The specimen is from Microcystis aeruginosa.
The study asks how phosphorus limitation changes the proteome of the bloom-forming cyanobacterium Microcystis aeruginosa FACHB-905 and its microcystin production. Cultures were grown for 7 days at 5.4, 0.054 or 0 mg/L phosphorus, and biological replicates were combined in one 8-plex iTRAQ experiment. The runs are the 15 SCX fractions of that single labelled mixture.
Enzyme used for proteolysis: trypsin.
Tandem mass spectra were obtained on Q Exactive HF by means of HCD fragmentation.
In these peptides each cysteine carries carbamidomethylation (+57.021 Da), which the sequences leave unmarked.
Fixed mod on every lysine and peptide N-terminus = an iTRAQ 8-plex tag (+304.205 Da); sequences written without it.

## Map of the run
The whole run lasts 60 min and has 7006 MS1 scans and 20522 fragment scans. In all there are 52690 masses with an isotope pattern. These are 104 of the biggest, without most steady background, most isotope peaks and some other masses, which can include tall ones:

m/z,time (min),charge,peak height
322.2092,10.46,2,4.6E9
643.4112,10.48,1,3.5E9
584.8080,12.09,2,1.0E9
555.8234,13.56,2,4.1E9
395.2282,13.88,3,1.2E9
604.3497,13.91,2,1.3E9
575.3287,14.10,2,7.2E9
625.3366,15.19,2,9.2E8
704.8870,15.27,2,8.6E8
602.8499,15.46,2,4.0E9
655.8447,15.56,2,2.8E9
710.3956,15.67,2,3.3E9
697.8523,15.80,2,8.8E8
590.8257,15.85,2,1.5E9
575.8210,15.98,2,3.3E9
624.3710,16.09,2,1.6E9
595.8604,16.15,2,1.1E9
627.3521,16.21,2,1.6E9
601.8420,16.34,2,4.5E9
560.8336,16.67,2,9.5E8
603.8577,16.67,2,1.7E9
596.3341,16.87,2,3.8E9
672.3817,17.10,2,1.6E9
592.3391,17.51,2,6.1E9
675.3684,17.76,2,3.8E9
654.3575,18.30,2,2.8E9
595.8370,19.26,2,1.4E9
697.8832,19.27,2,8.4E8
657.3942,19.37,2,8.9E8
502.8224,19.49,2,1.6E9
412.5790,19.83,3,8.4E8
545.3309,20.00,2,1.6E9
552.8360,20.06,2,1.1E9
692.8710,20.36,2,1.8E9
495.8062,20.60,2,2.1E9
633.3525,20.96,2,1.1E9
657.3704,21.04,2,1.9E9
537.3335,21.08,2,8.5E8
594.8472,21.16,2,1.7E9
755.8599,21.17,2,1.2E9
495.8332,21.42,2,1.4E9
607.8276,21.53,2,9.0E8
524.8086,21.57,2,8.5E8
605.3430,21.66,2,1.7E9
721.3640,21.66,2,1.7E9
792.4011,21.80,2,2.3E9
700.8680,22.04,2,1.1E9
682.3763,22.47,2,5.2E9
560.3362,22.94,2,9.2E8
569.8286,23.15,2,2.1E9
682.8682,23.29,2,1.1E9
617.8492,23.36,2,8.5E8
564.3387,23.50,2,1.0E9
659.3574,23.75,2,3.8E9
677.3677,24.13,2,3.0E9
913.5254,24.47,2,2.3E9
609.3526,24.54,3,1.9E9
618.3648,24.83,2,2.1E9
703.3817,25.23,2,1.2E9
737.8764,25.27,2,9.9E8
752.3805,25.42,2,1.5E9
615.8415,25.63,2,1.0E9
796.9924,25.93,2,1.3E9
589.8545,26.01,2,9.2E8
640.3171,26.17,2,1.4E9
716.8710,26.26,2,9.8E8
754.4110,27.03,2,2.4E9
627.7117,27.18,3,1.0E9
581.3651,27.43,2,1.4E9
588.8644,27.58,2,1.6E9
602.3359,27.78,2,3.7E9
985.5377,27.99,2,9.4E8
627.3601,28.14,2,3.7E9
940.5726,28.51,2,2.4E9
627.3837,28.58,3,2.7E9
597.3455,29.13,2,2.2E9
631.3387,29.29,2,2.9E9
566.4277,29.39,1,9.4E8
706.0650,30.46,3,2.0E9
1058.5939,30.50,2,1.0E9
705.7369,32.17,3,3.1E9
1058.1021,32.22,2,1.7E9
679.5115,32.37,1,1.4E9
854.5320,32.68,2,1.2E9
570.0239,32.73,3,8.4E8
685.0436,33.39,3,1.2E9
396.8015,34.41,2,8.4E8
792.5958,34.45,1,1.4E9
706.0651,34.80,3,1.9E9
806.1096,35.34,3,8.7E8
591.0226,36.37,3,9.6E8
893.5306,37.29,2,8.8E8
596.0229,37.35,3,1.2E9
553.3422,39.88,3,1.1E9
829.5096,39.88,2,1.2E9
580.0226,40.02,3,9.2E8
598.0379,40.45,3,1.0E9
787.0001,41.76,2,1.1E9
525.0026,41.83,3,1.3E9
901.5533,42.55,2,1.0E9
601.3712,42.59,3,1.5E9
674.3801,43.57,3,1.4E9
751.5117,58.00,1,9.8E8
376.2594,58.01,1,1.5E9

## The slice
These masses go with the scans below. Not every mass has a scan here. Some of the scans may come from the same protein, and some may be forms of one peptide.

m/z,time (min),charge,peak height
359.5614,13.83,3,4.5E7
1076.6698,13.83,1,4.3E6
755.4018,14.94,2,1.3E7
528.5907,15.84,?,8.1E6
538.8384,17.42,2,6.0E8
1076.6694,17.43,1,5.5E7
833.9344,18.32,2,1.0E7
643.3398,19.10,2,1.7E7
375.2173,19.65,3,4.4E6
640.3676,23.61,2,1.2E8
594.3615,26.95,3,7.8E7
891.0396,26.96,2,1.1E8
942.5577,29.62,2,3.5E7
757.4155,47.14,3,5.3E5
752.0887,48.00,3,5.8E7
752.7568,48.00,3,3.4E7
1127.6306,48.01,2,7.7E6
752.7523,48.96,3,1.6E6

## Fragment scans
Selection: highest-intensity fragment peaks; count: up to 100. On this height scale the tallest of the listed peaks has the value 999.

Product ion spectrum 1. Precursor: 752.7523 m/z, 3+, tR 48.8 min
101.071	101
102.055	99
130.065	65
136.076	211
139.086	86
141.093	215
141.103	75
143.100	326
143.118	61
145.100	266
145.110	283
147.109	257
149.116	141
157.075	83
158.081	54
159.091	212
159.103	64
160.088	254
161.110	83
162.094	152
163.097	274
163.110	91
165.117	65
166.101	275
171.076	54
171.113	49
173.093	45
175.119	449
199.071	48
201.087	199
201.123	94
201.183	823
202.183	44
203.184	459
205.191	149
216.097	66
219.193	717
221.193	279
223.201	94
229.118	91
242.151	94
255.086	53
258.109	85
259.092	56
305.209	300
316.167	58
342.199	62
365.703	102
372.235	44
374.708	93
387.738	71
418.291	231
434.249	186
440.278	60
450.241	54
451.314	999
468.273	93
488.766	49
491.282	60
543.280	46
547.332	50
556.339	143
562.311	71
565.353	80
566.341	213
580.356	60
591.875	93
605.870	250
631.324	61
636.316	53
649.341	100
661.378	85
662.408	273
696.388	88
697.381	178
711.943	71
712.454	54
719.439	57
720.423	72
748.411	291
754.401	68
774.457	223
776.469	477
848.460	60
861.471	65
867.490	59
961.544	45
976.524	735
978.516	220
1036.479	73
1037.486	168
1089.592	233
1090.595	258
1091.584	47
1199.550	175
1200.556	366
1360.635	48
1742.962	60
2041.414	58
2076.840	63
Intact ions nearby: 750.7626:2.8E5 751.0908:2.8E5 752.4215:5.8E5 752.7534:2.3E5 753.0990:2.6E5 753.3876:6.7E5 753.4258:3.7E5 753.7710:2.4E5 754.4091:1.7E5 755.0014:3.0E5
Fragment assignments: imm. Q 101.07 | imm. E 102.06 | internal-AEG 258.11 | intact tag 305.21 | internal-LDL 342.20 | b1 434.25 | y1 451.31 | b2 562.31 | y2 566.34 | b3-H2O 631.32 | b3 649.34 | y3 697.38 | b4 748.41 | y5 867.49 | b6 976.52 | y6-H2O 978.52 | b7 1089.59 | b7 M+1 1090.60
Possible sequences: {"EQSVLDLVAEGLMN(deam)K at M+1": "90%"}
Protein: Two component transcriptional regulator (MAE_17560, B0JW98)

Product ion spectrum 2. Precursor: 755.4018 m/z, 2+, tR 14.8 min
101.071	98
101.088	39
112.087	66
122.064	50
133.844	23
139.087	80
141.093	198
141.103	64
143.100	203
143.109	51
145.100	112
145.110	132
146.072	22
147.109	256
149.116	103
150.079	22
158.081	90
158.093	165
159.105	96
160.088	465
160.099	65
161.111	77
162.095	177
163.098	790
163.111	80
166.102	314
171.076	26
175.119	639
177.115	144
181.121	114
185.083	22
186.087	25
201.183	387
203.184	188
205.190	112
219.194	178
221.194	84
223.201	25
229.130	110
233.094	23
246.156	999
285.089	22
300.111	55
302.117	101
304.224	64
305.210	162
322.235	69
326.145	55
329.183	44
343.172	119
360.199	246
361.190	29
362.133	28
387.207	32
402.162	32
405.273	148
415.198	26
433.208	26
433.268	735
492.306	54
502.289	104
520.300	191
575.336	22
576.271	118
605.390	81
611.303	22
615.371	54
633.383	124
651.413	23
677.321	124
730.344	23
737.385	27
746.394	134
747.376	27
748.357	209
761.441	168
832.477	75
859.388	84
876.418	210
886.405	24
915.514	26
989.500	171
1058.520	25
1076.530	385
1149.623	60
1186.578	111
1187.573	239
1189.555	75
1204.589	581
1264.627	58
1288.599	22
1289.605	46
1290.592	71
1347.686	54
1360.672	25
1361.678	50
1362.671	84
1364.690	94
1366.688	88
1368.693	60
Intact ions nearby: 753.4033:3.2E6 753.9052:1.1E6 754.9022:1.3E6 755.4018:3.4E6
Fragment assignments: imm. Q 101.07 | imm. R-NH3 112.09 | y1-NH3 158.09 | y1 175.12 | internal-NA 186.09 | y2-NH3 229.13 | y2 246.16 | intact tag 305.21 | internal-SLQ 329.18 | y3-NH3 343.17 | y3 360.20 | internal-SENA 402.16 | a1 405.27 | b1 433.27 | a2 492.31 | b2-H2O 502.29 | b2 520.30 | y5 576.27 | a3 605.39 | b3-H2O 615.37 | b3 633.38 | y6 677.32 | y7-H2O 730.34 | parent-NH3²⁺ 746.39 | y7 748.36 | b4 761.44 | b5 832.48 | y8-NH3 859.39 | y8 876.42 | b6-H2O 915.51 | y9 989.50 | y10-H2O 1058.52 | y10 1076.53 | b8 1149.62
Possible sequences: {"QSLQATSENAR at M+1": "99%"}
Protein: Two component transcriptional regulator (MAE_17560, B0JW98)

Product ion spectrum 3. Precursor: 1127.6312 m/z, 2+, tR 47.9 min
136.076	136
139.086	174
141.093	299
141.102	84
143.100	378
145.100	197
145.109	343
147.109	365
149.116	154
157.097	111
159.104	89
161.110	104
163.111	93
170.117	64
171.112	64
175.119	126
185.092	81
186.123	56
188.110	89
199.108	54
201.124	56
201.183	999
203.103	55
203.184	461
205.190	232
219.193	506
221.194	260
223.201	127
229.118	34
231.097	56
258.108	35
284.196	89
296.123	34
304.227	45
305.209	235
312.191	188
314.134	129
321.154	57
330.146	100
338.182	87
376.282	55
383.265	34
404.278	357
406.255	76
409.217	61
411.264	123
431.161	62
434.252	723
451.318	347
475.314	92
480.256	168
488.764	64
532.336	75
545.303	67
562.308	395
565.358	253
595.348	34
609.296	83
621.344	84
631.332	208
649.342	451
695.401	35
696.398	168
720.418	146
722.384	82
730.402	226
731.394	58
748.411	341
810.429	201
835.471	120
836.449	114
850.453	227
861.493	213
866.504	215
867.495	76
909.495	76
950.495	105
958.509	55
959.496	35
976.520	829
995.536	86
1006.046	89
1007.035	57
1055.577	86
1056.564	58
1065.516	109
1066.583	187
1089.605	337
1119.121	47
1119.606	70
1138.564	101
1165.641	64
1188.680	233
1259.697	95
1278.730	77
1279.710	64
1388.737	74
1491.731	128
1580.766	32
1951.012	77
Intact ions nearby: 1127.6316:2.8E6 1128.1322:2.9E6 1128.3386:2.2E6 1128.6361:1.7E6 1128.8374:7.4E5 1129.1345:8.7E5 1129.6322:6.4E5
Fragment assignments: internal-AEG 258.11 | internal-LVA 284.20 | intact tag 305.21 | a1 406.26 | b1 434.25 | y1 451.32 | b2 562.31 | y2 565.36 | a3 621.34 | b3-H2O 631.33 | b3 649.34 | y3 696.40 | a4 720.42 | b4-H2O 730.40 | b4 748.41 | b5 861.49 | y5 866.50 | b6-H2O 958.51 | b6-NH3 959.50 | b6 976.52 | y6 995.54 | y7 1066.58 | b7 1089.61 | parent-NH3²⁺ 1119.12 | y8 1165.64 | b8 1188.68 | b9 1259.70 | y9 1278.73 | b10 1388.74
Possible sequences: {"EQSVLDLVAEGLMNK": "99%"}
Protein: Two component transcriptional regulator (MAE_17560, B0JW98)

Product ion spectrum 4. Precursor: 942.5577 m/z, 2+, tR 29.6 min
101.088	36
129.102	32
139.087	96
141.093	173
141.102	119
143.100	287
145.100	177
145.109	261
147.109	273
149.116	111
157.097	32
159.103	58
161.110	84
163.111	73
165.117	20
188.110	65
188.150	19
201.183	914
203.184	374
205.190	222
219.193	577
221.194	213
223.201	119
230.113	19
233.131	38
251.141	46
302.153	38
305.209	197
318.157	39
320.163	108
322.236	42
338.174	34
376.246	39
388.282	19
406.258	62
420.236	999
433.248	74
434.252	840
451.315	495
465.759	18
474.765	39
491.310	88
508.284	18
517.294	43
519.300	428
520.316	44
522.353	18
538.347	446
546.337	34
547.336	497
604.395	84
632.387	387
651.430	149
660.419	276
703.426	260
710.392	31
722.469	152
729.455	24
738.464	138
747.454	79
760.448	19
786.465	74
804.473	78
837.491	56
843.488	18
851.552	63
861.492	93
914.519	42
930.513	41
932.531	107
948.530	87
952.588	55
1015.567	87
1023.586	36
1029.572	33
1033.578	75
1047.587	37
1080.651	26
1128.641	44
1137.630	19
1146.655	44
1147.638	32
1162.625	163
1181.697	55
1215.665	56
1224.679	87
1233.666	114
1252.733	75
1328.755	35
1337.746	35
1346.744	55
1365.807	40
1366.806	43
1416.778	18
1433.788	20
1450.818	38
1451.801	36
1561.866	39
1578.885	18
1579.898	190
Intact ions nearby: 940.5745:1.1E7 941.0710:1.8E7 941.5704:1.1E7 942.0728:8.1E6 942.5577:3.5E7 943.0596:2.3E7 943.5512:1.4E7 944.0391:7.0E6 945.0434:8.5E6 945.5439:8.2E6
Fragment assignments: intact tag 305.21 | b1 420.24 | y1 451.32 | a2 491.31 | b2 519.30 | y2 538.35 | a3 604.40 | b3 632.39 | y3 651.43 | b4 703.43 | y4 738.46 | b5-H2O 786.47 | b5 804.47 | y5 851.55 | b6-H2O 914.52 | b6 932.53 | y6 952.59 | b7-H2O 1015.57 | b7 1033.58 | y7 1080.65 | b8-H2O 1128.64 | b8 1146.66 | y8 1181.70 | y9 1252.73 | b10-H2O 1328.76 | y10 1365.81 | y10 M+1 1366.81 | b11-NH3 1416.78
Possible sequences: {"DVLATQTLSLSK": "99%"}
Protein: 3-isopropylmalate dehydratase large subunit (leuC, B0JY97)

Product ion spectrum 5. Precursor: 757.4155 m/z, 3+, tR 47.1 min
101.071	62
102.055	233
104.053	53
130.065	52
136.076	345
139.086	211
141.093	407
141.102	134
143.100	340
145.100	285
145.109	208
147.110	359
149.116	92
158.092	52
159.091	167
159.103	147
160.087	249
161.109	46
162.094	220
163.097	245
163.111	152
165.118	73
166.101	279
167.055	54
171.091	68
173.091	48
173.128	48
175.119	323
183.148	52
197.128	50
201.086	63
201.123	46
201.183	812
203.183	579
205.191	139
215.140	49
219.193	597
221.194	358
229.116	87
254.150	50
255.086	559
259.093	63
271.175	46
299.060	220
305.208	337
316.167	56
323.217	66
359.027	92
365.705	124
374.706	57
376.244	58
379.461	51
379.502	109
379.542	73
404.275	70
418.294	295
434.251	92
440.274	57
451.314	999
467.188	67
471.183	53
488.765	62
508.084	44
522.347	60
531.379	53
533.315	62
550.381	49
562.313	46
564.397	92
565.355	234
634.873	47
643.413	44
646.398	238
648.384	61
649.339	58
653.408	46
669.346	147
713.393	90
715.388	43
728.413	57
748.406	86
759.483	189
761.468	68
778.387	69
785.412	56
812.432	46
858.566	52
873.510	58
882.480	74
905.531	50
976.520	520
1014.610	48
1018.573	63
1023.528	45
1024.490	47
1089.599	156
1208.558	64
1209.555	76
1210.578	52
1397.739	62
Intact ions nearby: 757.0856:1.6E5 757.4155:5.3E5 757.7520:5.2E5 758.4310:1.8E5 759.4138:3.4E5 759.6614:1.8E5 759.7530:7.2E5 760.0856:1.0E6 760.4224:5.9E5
Compared with scan 3, the neutral mass is about 15.98 Da heavier. The peaks in common include that scan's b1, b2, b3, b4, b6, b7, y1 and y2.
Fragment assignments: imm. Q 101.07 | imm. E 102.06 | imm. M 104.05 | intact tag 305.21 | b1 434.25 | y1 451.31 | b2 562.31 | y2 565.36 | b3 649.34 | b4 748.41 | b6 976.52 | y7-CH4SO 1018.57 | b7 1089.60
Possible sequences: {"EQSVLDLVAEGLM(ox)NK": "99%"}
Protein: Two component transcriptional regulator (MAE_17560, B0JW98)

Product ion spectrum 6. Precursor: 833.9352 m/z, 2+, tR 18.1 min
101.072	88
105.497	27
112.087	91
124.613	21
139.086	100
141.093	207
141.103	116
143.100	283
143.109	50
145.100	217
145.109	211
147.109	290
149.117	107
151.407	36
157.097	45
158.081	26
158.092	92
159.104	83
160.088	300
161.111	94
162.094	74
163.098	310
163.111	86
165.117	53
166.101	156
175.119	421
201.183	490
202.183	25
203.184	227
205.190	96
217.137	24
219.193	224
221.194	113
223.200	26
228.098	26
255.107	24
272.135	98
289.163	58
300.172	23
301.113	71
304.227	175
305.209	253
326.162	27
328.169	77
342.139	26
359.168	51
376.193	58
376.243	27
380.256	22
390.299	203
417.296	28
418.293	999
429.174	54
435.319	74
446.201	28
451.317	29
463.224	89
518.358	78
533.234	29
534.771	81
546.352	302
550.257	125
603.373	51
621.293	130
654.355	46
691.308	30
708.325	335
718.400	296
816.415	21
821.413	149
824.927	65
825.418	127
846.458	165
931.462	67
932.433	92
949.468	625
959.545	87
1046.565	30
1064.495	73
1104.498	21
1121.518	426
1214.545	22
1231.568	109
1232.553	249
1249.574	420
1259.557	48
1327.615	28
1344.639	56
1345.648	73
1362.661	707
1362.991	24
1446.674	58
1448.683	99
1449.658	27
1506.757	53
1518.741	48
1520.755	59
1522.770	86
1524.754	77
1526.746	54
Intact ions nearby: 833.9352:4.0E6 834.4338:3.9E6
Fragment assignments: imm. Q 101.07 | imm. R-NH3 112.09 | y1-NH3 158.09 | y1 175.12 | y2-NH3 272.14 | y2 289.16 | internal-QGD 301.11 | y3-NH3 359.17 | y3 376.19 | a1 390.30 | b1 418.29 | internal-QGDQ 429.17 | y4-NH3 446.20 | y4 463.22 | a2 518.36 | y5-NH3 533.23 | b2 546.35 | y5 550.26 | b3 603.37 | y6 621.29 | y7-NH3 691.31 | y7 708.33 | b4 718.40 | y8 821.41 | parent-H2O²⁺ 824.93 | parent-NH3²⁺ 825.42 | b5 846.46 | y9-H2O 931.46 | y9-NH3 932.43 | y9 949.47 | b6 959.55 | b7 1046.57 | y10 1064.50 | y11-NH3 1104.50 | y11 1121.52 | y12-H2O 1231.57 | y12-NH3 1232.55 | y12 1249.57
Possible sequences: {"LQGDQISASSSNR": "99%"}
Protein: 3-isopropylmalate dehydratase large subunit (leuC, B0JY97)

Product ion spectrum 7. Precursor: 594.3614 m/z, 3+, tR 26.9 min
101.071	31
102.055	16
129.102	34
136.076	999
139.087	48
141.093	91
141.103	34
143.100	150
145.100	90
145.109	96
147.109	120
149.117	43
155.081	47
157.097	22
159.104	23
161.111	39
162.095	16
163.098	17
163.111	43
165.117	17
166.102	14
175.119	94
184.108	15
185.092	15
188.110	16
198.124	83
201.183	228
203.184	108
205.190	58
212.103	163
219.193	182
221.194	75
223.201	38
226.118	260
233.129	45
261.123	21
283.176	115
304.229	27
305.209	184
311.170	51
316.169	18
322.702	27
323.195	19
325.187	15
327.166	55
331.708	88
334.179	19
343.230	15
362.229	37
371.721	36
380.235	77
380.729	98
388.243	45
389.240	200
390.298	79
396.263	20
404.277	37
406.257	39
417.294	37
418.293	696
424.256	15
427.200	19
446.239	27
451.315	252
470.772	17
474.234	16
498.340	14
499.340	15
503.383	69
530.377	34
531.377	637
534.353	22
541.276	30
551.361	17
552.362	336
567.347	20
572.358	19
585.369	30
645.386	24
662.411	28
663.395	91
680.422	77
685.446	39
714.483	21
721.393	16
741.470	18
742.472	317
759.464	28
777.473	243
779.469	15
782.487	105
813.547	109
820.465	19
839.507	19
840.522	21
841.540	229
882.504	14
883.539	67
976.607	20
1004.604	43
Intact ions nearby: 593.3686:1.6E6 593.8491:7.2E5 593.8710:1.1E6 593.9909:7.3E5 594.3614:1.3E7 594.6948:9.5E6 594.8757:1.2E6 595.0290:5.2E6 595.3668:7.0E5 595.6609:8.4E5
Fragment assignments: imm. Q 101.07 | internal-GV-CO 129.10 | imm. Y 136.08 | internal-PG 155.08 | internal-GV 157.10 | internal-PQ-CO 198.12 | internal-PGG 212.10 | internal-PQ 226.12 | internal-YP-CO 233.13 | internal-YP 261.12 | intact tag 305.21 | internal-PGGV 311.17 | internal-LPGG 325.19 | internal-PQT 327.17 | y3-H2O²⁺ 331.71 | y4-H2O²⁺ 380.24 | y4-NH3²⁺ 380.73 | y4²⁺ 389.24 | a1 390.30 | b1 418.29 | y1 451.32 | y5²⁺ 470.77 | internal-PGGVY 474.23 | a2 503.38 | b2 531.38 | y2-H2O 534.35 | y2 552.36 | y3-H2O 662.41 | y3-NH3 663.40 | y3 680.42 | b4 685.45 | b5 742.47 | y4-H2O 759.46 | y4 777.47 | a6 813.55 | b6 841.54 | a7 976.61 | b7 1004.60
Possible sequences: {"ILPGGVYPQTK": "99%"}
Protein: N-acetyl-gamma-glutamyl-phosphate reductase (argC, B0JXE8)

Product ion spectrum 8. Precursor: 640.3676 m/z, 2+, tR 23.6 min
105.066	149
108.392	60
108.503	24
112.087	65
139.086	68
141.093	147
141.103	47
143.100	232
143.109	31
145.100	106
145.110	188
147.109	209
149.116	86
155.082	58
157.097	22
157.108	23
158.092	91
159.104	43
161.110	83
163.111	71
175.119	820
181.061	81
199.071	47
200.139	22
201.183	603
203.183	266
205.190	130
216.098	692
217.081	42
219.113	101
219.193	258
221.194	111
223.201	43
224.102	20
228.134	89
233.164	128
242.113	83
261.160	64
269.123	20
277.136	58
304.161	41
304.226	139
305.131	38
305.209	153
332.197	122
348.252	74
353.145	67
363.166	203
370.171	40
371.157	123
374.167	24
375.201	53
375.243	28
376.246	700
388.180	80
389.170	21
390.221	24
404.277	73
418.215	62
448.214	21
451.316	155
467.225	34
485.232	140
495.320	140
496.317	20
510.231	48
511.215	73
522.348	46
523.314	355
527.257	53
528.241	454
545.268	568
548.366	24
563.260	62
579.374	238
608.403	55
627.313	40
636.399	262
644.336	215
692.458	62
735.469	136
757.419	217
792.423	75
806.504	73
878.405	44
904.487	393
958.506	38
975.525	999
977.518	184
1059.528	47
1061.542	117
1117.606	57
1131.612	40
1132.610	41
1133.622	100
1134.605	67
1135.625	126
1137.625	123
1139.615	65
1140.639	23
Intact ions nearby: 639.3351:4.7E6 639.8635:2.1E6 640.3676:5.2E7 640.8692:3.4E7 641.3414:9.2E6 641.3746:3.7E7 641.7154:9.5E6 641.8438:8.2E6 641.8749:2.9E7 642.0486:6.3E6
Fragment assignments: imm. R-NH3 112.09 | y1-H2O 157.11 | y1-NH3 158.09 | y1 175.12 | y4-NH3²⁺ 216.10 | internal-PGS-H2O 224.10 | internal-PGS 242.11 | y2 304.16 | a1 348.25 | internal-PGSE 371.16 | y3-NH3 374.17 | b1 376.25 | y4 448.21 | a2 495.32 | b2 523.31 | y5-H2O 527.26 | y5-NH3 528.24 | y5 545.27 | a3 608.40 | y6-NH3 627.31 | b3 636.40 | y6 644.34 | b4 735.47 | y7 757.42 | y8 904.49
Possible sequences: {"AFIVPGSER": "99%"}
Protein: 3-isopropylmalate dehydratase large subunit (leuC, B0JY97)

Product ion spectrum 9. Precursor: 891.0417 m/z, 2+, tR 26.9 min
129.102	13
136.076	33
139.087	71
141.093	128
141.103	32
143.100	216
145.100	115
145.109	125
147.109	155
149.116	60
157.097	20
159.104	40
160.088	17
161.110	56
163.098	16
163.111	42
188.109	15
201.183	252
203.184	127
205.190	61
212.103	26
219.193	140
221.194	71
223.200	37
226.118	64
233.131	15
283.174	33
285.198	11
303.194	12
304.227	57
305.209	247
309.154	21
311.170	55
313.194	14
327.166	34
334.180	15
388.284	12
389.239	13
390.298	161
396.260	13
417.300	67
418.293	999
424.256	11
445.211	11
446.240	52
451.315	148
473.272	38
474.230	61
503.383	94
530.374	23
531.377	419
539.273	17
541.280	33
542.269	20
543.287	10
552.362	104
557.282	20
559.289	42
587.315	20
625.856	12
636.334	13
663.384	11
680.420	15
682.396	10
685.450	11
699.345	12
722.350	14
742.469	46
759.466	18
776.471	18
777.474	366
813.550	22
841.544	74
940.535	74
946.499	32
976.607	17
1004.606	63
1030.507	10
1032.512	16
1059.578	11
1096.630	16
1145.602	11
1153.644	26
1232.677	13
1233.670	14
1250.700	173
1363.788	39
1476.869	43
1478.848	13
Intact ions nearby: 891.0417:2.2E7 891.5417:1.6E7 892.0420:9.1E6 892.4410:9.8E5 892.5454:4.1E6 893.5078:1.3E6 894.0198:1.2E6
The same neutral mass as scan 7, at another charge and at about the same time. Recurring here: that scan's b4, b5, b6, b7, y1, y2, y3 and y4.
Fragment assignments: internal-GV-CO 129.10 | imm. Y 136.08 | internal-GV 157.10 | internal-PGG 212.10 | internal-PQ 226.12 | intact tag 305.21 | internal-PQT-H2O 309.15 | internal-PGGV 311.17 | internal-PQT 327.17 | a1 390.30 | b1 418.29 | y1 451.32 | internal-PGGVY 474.23 | a2 503.38 | b2 531.38 | y2 552.36 | y9²⁺ 625.86 | y3 680.42 | y10²⁺ 682.40 | b4 685.45 | b5 742.47 | y4-H2O 759.47 | y4 777.47 | a6 813.55 | b6 841.54 | y5 940.54 | a7 976.61 | b7 1004.61 | y7 1096.63 | y8 1153.64 | y9-H2O 1232.68 | y9-NH3 1233.67 | y9 1250.70 | y10 1363.79
Possible sequences: {"ILPGGVYPQTK": "99%"}
Protein: N-acetyl-gamma-glutamyl-phosphate reductase (argC, B0JXE8)

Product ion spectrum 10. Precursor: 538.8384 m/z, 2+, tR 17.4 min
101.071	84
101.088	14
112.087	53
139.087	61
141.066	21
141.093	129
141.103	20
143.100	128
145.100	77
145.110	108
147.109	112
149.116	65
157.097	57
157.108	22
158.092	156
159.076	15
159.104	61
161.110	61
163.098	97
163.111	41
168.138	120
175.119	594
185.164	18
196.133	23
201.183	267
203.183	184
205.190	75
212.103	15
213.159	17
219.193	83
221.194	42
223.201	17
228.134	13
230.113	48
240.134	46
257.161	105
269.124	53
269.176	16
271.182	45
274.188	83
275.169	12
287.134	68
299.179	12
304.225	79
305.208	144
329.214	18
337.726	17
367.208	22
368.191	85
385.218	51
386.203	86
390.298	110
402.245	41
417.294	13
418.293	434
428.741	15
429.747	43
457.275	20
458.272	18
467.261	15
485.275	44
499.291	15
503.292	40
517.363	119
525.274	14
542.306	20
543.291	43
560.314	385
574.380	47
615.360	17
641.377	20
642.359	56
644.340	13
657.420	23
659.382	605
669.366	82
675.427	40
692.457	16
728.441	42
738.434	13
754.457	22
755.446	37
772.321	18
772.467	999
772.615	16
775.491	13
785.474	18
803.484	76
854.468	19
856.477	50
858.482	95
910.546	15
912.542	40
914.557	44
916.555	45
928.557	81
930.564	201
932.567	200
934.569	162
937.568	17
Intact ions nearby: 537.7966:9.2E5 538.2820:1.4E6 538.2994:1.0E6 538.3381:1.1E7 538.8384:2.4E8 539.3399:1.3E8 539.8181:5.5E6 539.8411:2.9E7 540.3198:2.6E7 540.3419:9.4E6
Fragment assignments: imm. Q 101.07 | imm. R-NH3 112.09 | y1-H2O 157.11 | y1-NH3 158.09 | y1 175.12 | y2-NH3 257.16 | internal-GTQ-H2O 269.12 | y2 274.19 | internal-GTQ 287.13 | y3-NH3 385.22 | internal-VGTQ 386.20 | a1 390.30 | y3 402.25 | b1 418.29 | y4-H2O 485.28 | y4 503.29 | b2 517.36 | y5-H2O 542.31 | y5-NH3 543.29 | y5 560.31 | b3 574.38 | y6-H2O 641.38 | y6-NH3 642.36 | b4-H2O 657.42 | y6 659.38 | b4 675.43 | a5 775.49 | b5-H2O 785.47 | b5 803.48
Possible sequences: {"IVGTQVR": "99%"}
Protein: DUF3887 domain-containing protein (MAE_35080, B0JMP5)

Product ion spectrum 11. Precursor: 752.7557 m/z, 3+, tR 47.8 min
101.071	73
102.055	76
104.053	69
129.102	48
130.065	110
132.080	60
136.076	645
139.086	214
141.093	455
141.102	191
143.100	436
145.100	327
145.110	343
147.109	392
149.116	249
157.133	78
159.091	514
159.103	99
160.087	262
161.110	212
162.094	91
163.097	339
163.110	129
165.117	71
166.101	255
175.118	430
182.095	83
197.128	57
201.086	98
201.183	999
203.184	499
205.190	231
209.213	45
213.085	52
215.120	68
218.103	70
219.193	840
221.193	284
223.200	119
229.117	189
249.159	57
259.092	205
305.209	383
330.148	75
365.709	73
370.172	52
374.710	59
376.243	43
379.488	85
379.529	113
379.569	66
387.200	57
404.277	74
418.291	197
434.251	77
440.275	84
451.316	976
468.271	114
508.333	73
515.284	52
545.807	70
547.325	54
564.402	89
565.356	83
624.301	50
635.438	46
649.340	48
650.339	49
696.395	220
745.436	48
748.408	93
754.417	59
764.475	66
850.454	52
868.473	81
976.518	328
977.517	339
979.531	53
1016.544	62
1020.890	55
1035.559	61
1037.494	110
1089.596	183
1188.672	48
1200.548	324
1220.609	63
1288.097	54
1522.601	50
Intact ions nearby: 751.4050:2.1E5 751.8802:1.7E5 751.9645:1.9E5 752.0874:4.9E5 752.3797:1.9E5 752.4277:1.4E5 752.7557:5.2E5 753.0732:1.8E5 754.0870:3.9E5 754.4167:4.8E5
Fragment assignments: imm. Q 101.07 | imm. E 102.06 | imm. M 104.05 | intact tag 305.21 | b1 434.25 | y1 451.32 | y2 565.36 | b3 649.34 | b3 M+1 650.34 | y3 696.40 | b4 748.41 | b6 976.52 | b6 M+1 977.52 | b7 1089.60 | b8 1188.67
Possible sequences: {"EQSVLDLVAEGLMNK at M+2": "90%"}
Protein: Two component transcriptional regulator (MAE_17560, B0JW98)

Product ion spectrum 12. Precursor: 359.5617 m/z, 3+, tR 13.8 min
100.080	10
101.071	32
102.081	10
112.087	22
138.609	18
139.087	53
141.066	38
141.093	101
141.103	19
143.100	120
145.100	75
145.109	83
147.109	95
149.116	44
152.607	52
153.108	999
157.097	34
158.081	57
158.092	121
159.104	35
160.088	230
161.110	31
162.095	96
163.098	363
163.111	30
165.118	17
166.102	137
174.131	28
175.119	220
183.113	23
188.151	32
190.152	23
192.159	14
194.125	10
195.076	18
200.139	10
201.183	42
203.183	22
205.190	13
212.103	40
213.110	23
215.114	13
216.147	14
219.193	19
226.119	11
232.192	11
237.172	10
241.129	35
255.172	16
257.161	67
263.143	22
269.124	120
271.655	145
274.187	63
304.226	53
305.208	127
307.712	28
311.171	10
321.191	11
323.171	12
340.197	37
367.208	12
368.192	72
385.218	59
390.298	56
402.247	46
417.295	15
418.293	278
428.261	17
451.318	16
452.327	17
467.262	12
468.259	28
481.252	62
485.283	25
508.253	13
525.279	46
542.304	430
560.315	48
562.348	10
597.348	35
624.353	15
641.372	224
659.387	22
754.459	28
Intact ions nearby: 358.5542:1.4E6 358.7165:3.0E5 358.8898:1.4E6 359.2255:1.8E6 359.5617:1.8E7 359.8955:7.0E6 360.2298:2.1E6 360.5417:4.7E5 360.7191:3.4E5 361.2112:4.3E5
The same neutral mass as scan 10, in a different charge state, but 4 min earlier. The peaks in common include that scan's b1, y1, y2, y3, y5 and y6.
Fragment assignments: imm. Q 101.07 | imm. R-NH3 112.09 | y1-NH3 158.09 | y1 175.12 | y2-NH3 257.16 | y5-H2O²⁺ 271.66 | y2 274.19 | y6-H2O²⁺ 321.19 | y3-NH3 385.22 | a1 390.30 | y3 402.25 | b1 418.29 | y4-H2O 485.28 | y5-H2O 542.30 | y5 560.32 | y6-H2O 641.37 | y6 659.39
Possible sequences: {"IVGTQVR": "95%"}
Protein: DUF3887 domain-containing protein (MAE_35080, B0JMP5)

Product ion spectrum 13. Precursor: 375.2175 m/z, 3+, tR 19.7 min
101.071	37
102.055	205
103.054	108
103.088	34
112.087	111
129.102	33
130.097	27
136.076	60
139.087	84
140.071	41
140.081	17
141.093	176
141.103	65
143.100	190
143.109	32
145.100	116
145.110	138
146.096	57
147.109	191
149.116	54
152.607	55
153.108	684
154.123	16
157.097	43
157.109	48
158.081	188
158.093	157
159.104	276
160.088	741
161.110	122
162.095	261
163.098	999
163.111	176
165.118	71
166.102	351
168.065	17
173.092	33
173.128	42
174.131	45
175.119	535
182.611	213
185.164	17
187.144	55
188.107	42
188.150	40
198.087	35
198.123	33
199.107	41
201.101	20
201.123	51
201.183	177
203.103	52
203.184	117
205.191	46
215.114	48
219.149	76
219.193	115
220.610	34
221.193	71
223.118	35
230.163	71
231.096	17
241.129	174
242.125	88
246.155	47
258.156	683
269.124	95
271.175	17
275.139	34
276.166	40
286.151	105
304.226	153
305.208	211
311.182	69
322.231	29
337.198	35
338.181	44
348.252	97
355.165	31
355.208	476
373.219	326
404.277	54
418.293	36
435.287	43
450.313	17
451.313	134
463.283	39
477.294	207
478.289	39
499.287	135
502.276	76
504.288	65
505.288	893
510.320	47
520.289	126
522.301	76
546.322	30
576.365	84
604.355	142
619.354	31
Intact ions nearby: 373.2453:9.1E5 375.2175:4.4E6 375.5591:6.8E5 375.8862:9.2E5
Fragment assignments: imm. E 102.06 | imm. R-NH3 112.09 | y1-H2O 157.11 | y1-NH3 158.09 | y1 175.12 | y2-H2O 258.16 | y2 276.17 | a1 348.25 | y3-H2O 355.21 | y3 373.22 | a2 477.29 | y4-H2O 502.28 | b2 505.29 | y4 520.29 | a3 576.37 | b3 604.36 | y5 619.35
Possible sequences: {"AEVFPTR": "98%"}
Protein: DUF3887 domain-containing protein (MAE_35080, B0JMP5)

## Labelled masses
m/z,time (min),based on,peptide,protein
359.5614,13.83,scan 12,IVGTQVR,DUF3887 domain-containing protein (B0JMP5)
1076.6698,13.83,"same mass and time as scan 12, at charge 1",IVGTQVR,DUF3887 domain-containing protein (B0JMP5)
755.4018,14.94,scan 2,QSLQATSENAR at M+1,Two component transcriptional regulator (B0JW98)
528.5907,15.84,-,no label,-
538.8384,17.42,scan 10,IVGTQVR,DUF3887 domain-containing protein (B0JMP5)
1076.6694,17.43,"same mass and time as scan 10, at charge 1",IVGTQVR,DUF3887 domain-containing protein (B0JMP5)
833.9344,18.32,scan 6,LQGDQISASSSNR,leuC
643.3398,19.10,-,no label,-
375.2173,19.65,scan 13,AEVFPTR,DUF3887 domain-containing protein (B0JMP5)
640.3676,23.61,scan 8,AFIVPGSER,leuC
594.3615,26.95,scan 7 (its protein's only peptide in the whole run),ILPGGVYPQTK,argC (rests on one peptide)
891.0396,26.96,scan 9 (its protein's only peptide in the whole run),ILPGGVYPQTK,argC (rests on one peptide)
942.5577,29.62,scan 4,DVLATQTLSLSK,leuC
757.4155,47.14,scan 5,EQSVLDLVAEGLM(ox)NK,Two component transcriptional regulator (B0JW98)
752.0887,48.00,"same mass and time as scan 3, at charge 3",EQSVLDLVAEGLMNK,Two component transcriptional regulator (B0JW98)
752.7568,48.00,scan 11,EQSVLDLVAEGLMNK at M+2,Two component transcriptional regulator (B0JW98)
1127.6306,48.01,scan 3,EQSVLDLVAEGLMNK,Two component transcriptional regulator (B0JW98)
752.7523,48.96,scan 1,EQSVLDLVAEGLMN(deam)K at M+1,Two component transcriptional regulator (B0JW98)

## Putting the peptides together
- Scans 1, 2, 3, 5 and 11: 2 peptides of Two component transcriptional regulator (MAE_17560, B0JW98). These scans cover residues 128-138 and 174-188 of its 231 residues.
- Scans 4, 6 and 8: 3 peptides of 3-isopropylmalate dehydratase large subunit (leuC, B0JY97). These scans cover residues 152-163, 371-379 and 416-428 of its 466 residues.
- Scans 10, 12 and 13: 2 peptides of DUF3887 domain-containing protein (MAE_35080, B0JMP5). These scans cover residues 179-185 and 203-209 of its 252 residues.